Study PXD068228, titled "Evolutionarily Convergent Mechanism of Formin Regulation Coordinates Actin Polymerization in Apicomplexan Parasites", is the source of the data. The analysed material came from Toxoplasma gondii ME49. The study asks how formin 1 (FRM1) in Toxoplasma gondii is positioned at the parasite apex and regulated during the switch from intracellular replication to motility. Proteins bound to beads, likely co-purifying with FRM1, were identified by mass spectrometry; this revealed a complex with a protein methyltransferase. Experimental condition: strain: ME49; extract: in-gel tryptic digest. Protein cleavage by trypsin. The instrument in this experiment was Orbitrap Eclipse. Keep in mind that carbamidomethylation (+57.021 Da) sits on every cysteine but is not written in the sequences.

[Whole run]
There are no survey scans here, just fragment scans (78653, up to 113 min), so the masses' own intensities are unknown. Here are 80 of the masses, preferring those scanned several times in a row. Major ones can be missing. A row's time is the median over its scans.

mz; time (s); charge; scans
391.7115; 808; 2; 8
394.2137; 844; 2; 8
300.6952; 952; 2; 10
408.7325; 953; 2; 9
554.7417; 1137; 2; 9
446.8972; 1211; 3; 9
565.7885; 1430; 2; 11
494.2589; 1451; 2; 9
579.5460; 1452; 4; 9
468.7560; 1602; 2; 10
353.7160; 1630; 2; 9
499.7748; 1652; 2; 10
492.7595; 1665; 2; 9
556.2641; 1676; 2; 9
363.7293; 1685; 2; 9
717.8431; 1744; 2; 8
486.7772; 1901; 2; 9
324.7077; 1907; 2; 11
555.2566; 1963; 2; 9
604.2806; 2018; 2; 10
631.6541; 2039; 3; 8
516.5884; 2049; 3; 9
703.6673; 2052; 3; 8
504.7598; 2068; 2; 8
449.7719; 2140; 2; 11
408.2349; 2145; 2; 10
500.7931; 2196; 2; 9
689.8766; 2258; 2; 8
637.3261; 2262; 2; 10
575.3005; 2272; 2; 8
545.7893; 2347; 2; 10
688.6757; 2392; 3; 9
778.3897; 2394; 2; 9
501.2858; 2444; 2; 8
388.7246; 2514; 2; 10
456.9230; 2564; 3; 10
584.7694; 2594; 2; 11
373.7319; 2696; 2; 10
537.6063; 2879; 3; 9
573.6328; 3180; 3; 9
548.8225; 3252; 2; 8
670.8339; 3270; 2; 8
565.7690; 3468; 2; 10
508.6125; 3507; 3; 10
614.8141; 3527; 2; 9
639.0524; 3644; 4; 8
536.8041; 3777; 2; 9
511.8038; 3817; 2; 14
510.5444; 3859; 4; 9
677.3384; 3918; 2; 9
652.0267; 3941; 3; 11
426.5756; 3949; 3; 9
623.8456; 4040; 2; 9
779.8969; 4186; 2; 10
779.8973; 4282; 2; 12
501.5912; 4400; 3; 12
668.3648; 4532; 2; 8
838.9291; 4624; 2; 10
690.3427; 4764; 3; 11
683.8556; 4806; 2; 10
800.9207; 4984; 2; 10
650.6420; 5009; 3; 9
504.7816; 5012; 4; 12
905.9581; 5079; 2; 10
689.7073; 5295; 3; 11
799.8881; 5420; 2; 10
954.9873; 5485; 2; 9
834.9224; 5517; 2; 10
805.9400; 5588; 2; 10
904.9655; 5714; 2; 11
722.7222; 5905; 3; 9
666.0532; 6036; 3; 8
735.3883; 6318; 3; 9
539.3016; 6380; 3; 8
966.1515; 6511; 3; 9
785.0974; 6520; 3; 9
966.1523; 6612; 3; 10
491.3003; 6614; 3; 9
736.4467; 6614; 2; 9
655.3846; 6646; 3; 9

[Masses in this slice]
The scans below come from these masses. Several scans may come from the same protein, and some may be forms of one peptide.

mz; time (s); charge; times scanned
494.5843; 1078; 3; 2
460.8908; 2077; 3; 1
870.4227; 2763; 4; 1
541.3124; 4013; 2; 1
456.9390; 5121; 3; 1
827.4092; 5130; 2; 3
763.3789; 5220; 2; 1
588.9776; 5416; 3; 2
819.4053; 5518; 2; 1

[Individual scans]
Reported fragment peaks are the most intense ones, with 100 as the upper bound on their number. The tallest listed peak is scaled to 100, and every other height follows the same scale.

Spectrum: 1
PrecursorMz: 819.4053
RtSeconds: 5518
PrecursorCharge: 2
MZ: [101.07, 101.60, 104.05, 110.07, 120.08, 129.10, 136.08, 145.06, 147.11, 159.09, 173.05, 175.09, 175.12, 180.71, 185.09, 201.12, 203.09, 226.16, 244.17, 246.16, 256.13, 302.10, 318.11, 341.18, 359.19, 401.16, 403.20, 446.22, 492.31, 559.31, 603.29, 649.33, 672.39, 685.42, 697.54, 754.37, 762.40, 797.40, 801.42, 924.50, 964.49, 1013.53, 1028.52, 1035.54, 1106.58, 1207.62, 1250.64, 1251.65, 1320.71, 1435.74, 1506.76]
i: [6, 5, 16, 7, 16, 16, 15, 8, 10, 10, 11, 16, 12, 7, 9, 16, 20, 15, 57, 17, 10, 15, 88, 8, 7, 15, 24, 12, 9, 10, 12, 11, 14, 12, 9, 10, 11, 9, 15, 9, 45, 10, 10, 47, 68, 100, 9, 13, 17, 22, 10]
Candidates:
* MADITAAYELLSDPK (prob. 99%)
Protein: DnaJ C terminal region domain-containing protein (TGME49_207760, A0A125YH97)
Annotated peaks: 147.11 [y1]; 244.17 [y2]; 359.19 [y3]; 446.22 [y4]; 559.31 [y5]; 672.39 [y6]; 964.49 [y8]; 1035.54 [y9]; 1106.58 [y10]; 1207.62 [y11]; 1320.71 [y12]; 1435.74 [y13]; 1506.76 [y14]; 203.09 [b2]; 318.11 [b3]; 129.10 [y1-18]; 226.16 [y2-18]; 341.18 [y3-18]; 175.09 [a2]; 201.12 [LS internal]; 104.05 [immonium M]; 136.08 [immonium Y]

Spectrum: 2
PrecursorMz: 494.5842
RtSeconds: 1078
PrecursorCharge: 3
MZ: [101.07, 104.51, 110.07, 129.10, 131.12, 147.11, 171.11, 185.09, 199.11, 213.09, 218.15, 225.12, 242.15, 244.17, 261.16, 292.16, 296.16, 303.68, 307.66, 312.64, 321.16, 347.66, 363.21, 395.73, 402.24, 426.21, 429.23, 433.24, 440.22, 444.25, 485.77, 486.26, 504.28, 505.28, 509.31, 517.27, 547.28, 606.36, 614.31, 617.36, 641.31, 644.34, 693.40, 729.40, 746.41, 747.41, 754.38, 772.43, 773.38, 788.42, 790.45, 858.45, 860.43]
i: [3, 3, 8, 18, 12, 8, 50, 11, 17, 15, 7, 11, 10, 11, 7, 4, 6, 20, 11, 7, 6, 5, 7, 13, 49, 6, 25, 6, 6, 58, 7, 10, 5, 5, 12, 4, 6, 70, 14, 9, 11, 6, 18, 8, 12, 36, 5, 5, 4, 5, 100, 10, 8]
Candidates:
* KYHPDLNPDPSAK (prob. 99%)
Protein: DnaJ C terminal region domain-containing protein (TGME49_207760, A0A125YH97)
Annotated peaks: 147.11 [y1]; 218.15 [y2]; 402.24 [y4]; 517.27 [y5]; 614.31 [y6]; 307.66 [y6^2+]; 292.16 [b2]; 429.23 [b3]; 641.31 [b5]; 321.16 [b5^2+]; 754.38 [b6]; 129.10 [y1-18]; 312.64 [b5-17^2+]; 426.21 [b7-17^2+]; 110.07 [immonium H]
Looks chimeric with: TPPSPPPAPK/2 at m/z 494.78, with 199.11 [b2]; 244.17 [y2]; 296.16 [b3]; 509.31 [y5]; 606.36 [y6]; 693.40 [y7]; 790.45 [y8]

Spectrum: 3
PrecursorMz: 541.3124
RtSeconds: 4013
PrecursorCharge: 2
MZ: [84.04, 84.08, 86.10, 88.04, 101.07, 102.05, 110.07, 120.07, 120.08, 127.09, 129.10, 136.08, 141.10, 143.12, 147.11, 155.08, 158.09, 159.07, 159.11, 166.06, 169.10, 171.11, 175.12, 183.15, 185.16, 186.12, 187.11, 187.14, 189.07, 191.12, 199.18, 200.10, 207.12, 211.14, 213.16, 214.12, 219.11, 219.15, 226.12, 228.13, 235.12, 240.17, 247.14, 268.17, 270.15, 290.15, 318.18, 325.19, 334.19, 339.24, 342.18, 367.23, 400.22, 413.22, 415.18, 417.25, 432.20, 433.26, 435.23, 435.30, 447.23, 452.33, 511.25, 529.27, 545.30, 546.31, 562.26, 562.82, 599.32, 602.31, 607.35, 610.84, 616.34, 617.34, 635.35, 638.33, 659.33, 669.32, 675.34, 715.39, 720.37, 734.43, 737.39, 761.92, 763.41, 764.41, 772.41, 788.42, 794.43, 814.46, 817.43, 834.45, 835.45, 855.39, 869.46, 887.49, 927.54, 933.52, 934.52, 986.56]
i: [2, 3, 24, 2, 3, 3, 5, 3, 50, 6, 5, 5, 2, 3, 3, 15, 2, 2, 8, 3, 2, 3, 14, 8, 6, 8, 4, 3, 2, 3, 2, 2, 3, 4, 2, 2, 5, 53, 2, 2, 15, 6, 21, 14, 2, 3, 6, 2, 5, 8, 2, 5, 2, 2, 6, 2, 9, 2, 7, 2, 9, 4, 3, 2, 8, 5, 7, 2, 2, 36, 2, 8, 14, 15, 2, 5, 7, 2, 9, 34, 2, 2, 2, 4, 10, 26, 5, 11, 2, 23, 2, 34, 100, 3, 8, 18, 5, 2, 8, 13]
Candidates:
* GPIVLGIPCR (prob. 99%)
Protein: DnaJ C terminal region domain-containing protein (TGME49_207760, A0A125YH97)
Annotated peaks: 175.12 [y1]; 432.20 [y3]; 602.31 [y5]; 715.39 [y6]; 814.46 [y7]; 927.54 [y8]; 155.08 [b2]; 268.17 [b3]; 367.23 [b4]; 158.09 [y1-17]; 415.18 [y3-17]; 127.09 [a2]; 240.17 [a3]; 339.24 [a4]; 86.10 [immonium L/I]
Looks chimeric with: FVAFAQLER/2 at m/z 540.80, with 247.14 [b2]; 318.18 [b3]; 417.25 [y3]; 545.30 [y4]; 616.34 [y5]; 763.41 [y6]; 834.45 [y7]; 933.52 [y8]

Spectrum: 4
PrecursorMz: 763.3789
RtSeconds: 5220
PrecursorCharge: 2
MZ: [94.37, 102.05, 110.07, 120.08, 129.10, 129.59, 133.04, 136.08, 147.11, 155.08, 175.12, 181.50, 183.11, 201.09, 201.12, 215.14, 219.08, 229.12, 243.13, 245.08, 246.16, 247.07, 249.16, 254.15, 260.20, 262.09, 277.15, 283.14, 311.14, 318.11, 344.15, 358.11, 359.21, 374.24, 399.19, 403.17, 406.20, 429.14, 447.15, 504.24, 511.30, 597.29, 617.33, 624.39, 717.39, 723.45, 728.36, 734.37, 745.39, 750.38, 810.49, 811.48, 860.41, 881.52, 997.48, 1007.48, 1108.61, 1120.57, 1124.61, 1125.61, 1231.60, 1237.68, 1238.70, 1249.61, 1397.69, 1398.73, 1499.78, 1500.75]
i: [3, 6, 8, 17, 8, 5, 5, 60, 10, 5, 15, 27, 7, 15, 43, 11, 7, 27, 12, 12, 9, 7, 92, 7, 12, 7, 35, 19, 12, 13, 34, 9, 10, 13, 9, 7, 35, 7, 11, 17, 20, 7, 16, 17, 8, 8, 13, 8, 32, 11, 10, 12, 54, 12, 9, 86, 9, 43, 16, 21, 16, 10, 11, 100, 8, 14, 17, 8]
Candidates:
* YIELFDQIEEAR (prob. 99%)
Protein: DnaJ C terminal region domain-containing protein (TGME49_207760, A0A125YH97)
Annotated peaks: 175.12 [y1]; 246.16 [y2]; 504.24 [y4]; 617.33 [y5]; 745.39 [y6]; 860.41 [y7]; 1007.48 [y8]; 1120.57 [y9]; 1249.61 [y10]; 277.15 [b2]; 406.20 [b3]; 728.36 [y6-17]; 1231.60 [y10-18]; 249.16 [a2]; 201.09 [EA internal]; 215.14 [IE-28 internal]; 243.13 [IE internal]; 102.05 [immonium E]; 120.08 [immonium F]; 136.08 [immonium Y]

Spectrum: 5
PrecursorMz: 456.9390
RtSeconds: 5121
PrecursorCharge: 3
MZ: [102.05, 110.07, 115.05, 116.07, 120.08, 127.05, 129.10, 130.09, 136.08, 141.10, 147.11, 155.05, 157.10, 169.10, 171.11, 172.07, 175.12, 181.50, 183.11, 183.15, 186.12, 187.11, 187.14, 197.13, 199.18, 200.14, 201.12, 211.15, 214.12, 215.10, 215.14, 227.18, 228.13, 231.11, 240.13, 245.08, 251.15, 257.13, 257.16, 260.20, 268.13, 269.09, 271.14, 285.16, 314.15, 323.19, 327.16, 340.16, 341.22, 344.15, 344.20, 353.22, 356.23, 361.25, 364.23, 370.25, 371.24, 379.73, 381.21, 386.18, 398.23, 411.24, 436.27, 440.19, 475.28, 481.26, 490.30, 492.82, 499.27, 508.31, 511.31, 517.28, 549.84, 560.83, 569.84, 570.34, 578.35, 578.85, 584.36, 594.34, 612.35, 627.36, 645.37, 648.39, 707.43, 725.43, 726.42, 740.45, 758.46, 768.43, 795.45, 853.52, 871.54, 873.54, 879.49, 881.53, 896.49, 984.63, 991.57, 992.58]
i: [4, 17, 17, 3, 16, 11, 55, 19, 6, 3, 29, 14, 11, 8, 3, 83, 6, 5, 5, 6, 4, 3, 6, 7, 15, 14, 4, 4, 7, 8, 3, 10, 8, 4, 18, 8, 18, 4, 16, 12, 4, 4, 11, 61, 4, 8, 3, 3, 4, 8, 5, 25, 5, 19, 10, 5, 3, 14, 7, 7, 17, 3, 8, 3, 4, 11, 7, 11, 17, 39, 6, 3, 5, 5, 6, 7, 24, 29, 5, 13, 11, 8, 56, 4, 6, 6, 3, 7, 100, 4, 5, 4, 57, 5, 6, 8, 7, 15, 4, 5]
Candidates:
* GGVGNLILHFTLK (prob. 99%)
Protein: DnaJ C terminal region domain-containing protein (TGME49_207760, A0A125YH97)
Annotated peaks: 147.11 [y1]; 260.20 [y2]; 361.25 [y3]; 508.31 [y4]; 645.37 [y5]; 323.19 [y5^2+]; 758.46 [y6]; 379.73 [y6^2+]; 871.54 [y7]; 436.27 [y7^2+]; 984.63 [y8]; 492.82 [y8^2+]; 549.84 [y9^2+]; 578.35 [y10^2+]; 115.05 [b2]; 214.12 [b3]; 271.14 [b4]; 129.10 [y1-18]; 130.09 [y1-17]; 490.30 [y4-18]; 627.36 [y5-18]; 740.45 [y6-18]; 569.84 [y10-17^2+]; 186.12 [a3]; 157.10 [GV internal]; 172.07 [GN internal]; 187.14 [TL-28 internal]; 197.13 [TL-18 internal]; 199.18 [LI-28 internal]; 200.14 [NL-28 internal]; 215.14 [TL internal]; 227.18 [LI internal]; 228.13 [NL internal]; 251.15 [LH internal]; 285.16 [GNL internal]; 341.22 [NLI internal]; 364.23 [ILH internal]; 386.18 [HFT internal]; 499.27 [LHFT internal]; 110.07 [immonium H]; 120.08 [immonium F]; 570.34 [y10-17^2+ isotope]; 578.85 [y10^2+ isotope]

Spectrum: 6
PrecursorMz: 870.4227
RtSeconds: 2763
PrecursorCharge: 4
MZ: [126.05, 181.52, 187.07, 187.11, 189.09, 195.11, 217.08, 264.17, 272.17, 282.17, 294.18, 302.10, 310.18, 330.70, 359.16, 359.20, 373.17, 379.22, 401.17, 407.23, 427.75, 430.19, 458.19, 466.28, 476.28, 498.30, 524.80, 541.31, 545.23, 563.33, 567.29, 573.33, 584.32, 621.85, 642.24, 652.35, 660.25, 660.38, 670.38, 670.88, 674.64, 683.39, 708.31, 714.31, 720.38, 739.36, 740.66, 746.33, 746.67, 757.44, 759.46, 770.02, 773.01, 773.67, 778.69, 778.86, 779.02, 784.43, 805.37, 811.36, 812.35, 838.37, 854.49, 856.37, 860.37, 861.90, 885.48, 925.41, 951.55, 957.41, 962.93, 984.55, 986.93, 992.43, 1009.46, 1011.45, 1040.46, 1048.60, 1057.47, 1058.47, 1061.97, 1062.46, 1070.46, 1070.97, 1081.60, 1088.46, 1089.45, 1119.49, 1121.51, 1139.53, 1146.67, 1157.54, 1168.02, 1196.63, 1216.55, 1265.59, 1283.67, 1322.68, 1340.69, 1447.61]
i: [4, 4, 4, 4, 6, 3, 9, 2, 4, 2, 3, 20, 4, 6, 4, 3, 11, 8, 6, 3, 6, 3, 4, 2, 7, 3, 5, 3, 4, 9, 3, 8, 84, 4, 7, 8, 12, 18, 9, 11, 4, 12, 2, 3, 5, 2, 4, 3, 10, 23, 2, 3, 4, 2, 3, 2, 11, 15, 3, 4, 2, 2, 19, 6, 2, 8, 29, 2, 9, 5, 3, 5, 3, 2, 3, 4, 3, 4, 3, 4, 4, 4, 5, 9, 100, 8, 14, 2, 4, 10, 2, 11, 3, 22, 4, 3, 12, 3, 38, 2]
Candidates:
* SETSLNDSETNADADQRHPAPPPPPPPPPPPPR (prob. 90%)
Protein: DnaJ C terminal region domain-containing protein (TGME49_207760, A0A125YH97)
Annotated peaks: 272.17 [y2]; 466.28 [y4]; 563.33 [y5]; 282.17 [y5^2+]; 660.38 [y6]; 330.70 [y6^2+]; 757.44 [y7]; 379.22 [y7^2+]; 854.49 [y8]; 427.75 [y8^2+]; 951.55 [y9]; 476.28 [y9^2+]; 1048.60 [y10]; 524.80 [y10^2+]; 573.33 [y11^2+]; 621.85 [y12^2+]; 670.38 [y13^2+]; 217.08 [b2]; 1070.46 [b20^2+]; 746.33 [b21^3+]; 189.09 [a2]; 430.19 [SLND internal]; 670.88 [y13^2+ isotope]; 1070.97 [b20^2+ isotope]
Looks chimeric with: GEDVGSDPVTTVPQSPR/2 at m/z 870.92, with 187.07 [b2]; 302.10 [b3]; 401.17 [b4]; 458.19 [b5]; 545.23 [b6]; 584.32 [y5]; 660.25 [b7]; 683.39 [y6]; 784.43 [y7]; 856.37 [b9]; 885.48 [y8]; 957.41 [b10]; 984.55 [y9]; 1058.47 [b11]; 1081.60 [y10]; 1157.54 [b12]; 1196.63 [y11]; 1283.67 [y12]; 1340.69 [y13]

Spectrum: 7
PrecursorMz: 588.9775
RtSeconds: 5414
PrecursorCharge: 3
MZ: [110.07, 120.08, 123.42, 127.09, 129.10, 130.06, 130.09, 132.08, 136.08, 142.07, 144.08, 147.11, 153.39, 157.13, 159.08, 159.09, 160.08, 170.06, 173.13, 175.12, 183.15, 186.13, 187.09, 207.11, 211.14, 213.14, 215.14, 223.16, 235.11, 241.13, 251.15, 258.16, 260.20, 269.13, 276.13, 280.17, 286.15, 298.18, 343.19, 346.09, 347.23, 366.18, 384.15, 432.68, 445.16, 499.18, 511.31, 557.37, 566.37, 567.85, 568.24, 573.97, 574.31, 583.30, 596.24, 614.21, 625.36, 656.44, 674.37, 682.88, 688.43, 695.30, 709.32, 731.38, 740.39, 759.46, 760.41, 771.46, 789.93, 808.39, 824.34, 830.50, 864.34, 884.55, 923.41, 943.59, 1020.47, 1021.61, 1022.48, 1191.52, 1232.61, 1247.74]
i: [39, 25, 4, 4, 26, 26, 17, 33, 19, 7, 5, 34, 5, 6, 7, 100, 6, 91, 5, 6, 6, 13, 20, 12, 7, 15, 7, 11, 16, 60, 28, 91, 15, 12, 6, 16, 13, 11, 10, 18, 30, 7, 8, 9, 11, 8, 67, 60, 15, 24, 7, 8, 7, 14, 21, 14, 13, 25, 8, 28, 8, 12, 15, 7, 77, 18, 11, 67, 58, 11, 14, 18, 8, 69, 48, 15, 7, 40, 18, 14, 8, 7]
Candidates:
* WVDDDIHIDVPLSIK (prob. 99%)
Protein: DnaJ C terminal region domain-containing protein (TGME49_207760, A0A125YH97)
Annotated peaks: 147.11 [y1]; 260.20 [y2]; 347.23 [y3]; 557.37 [y5]; 656.44 [y6]; 771.46 [y7]; 884.55 [y8]; 1021.61 [y9]; 511.31 [y9^2+]; 567.85 [y10^2+]; 625.36 [y11^2+]; 682.88 [y12^2+]; 740.39 [y13^2+]; 789.93 [y14^2+]; 286.15 [b2]; 129.10 [y1-18]; 130.09 [y1-17]; 731.38 [y13-18^2+]; 258.16 [a2]; 583.30 [precursor-17^3+]; 183.15 [PL-28 internal]; 211.14 [PL internal]; 223.16 [IH-28 internal]; 251.15 [IH internal]; 280.17 [PLS-18 internal]; 298.18 [PLS internal]; 346.09 [DDD internal]; 366.18 [DIH internal]; 445.16 [VDDD internal]; 110.07 [immonium H]; 159.09 [immonium W]

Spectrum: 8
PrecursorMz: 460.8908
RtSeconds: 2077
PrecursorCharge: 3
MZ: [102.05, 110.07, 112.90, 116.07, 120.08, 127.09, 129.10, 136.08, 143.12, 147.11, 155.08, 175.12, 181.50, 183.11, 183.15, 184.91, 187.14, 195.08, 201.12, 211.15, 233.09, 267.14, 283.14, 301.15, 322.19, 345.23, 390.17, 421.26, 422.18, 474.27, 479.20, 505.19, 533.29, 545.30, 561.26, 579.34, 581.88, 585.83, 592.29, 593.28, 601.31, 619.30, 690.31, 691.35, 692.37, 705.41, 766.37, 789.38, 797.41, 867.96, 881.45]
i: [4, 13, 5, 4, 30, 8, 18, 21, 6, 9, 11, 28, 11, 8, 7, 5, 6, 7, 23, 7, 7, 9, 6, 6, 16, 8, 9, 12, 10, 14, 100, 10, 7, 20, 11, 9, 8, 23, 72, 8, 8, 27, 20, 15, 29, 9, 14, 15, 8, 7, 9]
Candidates:
* GKDPYEVLGCSR (prob. 99%)
Protein: DnaJ C terminal region domain-containing protein (TGME49_207760, A0A125YH97)
Annotated peaks: 175.12 [y1]; 422.18 [y3]; 479.20 [y4]; 592.29 [y5]; 691.35 [y6]; 301.15 [b3]; 561.26 [b5]; 690.31 [b6]; 789.38 [b7]; 283.14 [b3-18]; 390.17 [PYE internal]; 505.19 [DPYE internal]; 102.05 [immonium E]; 136.08 [immonium Y]

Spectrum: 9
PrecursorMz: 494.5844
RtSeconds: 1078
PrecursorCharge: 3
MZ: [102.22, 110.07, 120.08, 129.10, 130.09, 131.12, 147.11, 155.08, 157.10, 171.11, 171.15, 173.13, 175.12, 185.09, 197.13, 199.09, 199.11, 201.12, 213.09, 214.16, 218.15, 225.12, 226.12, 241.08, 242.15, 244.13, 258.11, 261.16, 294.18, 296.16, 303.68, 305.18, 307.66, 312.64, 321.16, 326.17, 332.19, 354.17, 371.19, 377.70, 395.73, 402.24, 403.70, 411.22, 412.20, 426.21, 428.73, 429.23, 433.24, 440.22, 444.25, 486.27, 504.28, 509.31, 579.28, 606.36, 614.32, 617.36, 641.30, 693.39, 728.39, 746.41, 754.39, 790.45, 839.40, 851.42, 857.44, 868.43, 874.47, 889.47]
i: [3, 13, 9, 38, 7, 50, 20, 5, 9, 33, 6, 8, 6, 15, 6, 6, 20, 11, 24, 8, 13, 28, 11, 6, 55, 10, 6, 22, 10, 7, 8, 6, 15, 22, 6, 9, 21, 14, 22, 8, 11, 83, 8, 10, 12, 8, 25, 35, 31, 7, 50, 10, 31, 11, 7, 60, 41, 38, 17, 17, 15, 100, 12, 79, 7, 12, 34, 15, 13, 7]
Same precursor as scan 2 and at about the same time. The peaks in common include that scan's b5, b5^2+, b6, y1, y2, y4, y6 and y6^2+.
Candidates:
* KYHPDLNPDPSAK (prob. 99%)
Protein: DnaJ C terminal region domain-containing protein (TGME49_207760, A0A125YH97)
Annotated peaks: 147.11 [y1]; 218.15 [y2]; 305.18 [y3]; 402.24 [y4]; 614.32 [y6]; 307.66 [y6^2+]; 429.23 [b3]; 641.30 [b5]; 321.16 [b5^2+]; 754.39 [b6]; 377.70 [b6^2+]; 868.43 [b7]; 129.10 [y1-18]; 130.09 [y1-17]; 201.12 [y2-17]; 411.22 [b3-18]; 412.20 [b3-17]; 312.64 [b5-17^2+]; 851.42 [b7-17]; 426.21 [b7-17^2+]; 326.17 [PDL internal]; 440.22 [PDLN internal]; 110.07 [immonium H]
Looks chimeric with: LQELATANK/2 at m/z 494.28, with 242.15 [b2]; 261.16 [y2]; 332.19 [y3]; 371.19 [b3]; 433.24 [y4]; 504.28 [y5]; 617.36 [y6]; 746.41 [y7]; 874.47 [y8]

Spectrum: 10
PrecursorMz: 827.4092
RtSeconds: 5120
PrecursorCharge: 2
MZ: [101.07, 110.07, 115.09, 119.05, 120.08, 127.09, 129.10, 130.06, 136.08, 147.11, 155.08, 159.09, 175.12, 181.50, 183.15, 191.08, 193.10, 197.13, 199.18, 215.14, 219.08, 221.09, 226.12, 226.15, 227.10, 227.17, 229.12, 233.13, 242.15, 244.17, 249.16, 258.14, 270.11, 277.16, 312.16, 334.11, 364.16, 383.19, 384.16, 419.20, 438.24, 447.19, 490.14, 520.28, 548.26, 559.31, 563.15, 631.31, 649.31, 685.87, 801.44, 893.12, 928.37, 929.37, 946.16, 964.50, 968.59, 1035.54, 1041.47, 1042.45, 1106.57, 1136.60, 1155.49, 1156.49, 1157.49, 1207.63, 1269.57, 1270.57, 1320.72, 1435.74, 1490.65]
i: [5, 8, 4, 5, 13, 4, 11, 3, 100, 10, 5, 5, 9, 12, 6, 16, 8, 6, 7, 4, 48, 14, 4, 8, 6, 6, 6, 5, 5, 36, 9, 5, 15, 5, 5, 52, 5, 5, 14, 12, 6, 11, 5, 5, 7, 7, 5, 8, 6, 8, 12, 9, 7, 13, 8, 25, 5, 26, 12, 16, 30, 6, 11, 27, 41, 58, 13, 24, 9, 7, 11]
Compared with scan 1, this peptide measures about 16.01 Da heavier. The peaks in common include that scan's y2, y5, y8, y9, y10, y11, y12 and y13.
Candidates:
* M(ox)ADITAAYELLSDPK (prob. 99%)
Protein: DnaJ C terminal region domain-containing protein (TGME49_207760, A0A125YH97)
Annotated peaks: 147.11 [y1]; 244.17 [y2]; 559.31 [y5]; 801.44 [y7]; 964.50 [y8]; 1035.54 [y9]; 1106.57 [y10]; 1207.63 [y11]; 1320.72 [y12]; 1435.74 [y13]; 219.08 [b2]; 334.11 [b3]; 447.19 [b4]; 129.10 [y1-18]; 226.15 [y2-18]; 155.08 [b2-64]; 270.11 [b3-64]; 383.19 [b4-64]; 191.08 [a2]; 419.20 [a4]; 197.13 [IT-18 internal]; 199.18 [LL-28 internal]; 215.14 [IT internal]; 227.17 [LL internal]; 229.12 [DI internal]; 136.08 [immonium Y]

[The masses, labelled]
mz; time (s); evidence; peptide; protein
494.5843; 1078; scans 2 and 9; KYHPDLNPDPSAK; DnaJ C terminal region domain-containing protein (A0A125YH97)
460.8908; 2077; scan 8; GKDPYEVLGCSR; DnaJ C terminal region domain-containing protein (A0A125YH97)
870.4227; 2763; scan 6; SETSLNDSETNADADQRHPAPPPPPPPPPPPPR; DnaJ C terminal region domain-containing protein (A0A125YH97)
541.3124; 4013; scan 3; GPIVLGIPCR; DnaJ C terminal region domain-containing protein (A0A125YH97)
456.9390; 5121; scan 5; GGVGNLILHFTLK; DnaJ C terminal region domain-containing protein (A0A125YH97)
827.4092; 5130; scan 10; M(ox)ADITAAYELLSDPK; DnaJ C terminal region domain-containing protein (A0A125YH97)
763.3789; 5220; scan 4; YIELFDQIEEAR; DnaJ C terminal region domain-containing protein (A0A125YH97)
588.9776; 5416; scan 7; WVDDDIHIDVPLSIK; DnaJ C terminal region domain-containing protein (A0A125YH97)
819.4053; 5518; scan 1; MADITAAYELLSDPK; DnaJ C terminal region domain-containing protein (A0A125YH97)

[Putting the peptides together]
- Scans 1, 2, 3, 4, 5, 6, 7, 8, 9 and 10: 8 peptides of DnaJ C terminal region domain-containing protein (TGME49_207760, A0A125YH97). These scans cover residues 976-987, 1004-1016, 1019-1033, 1174-1183, 1257-1271, 1316-1328, 1340-1351 and 1385-1417 of its 1519 residues.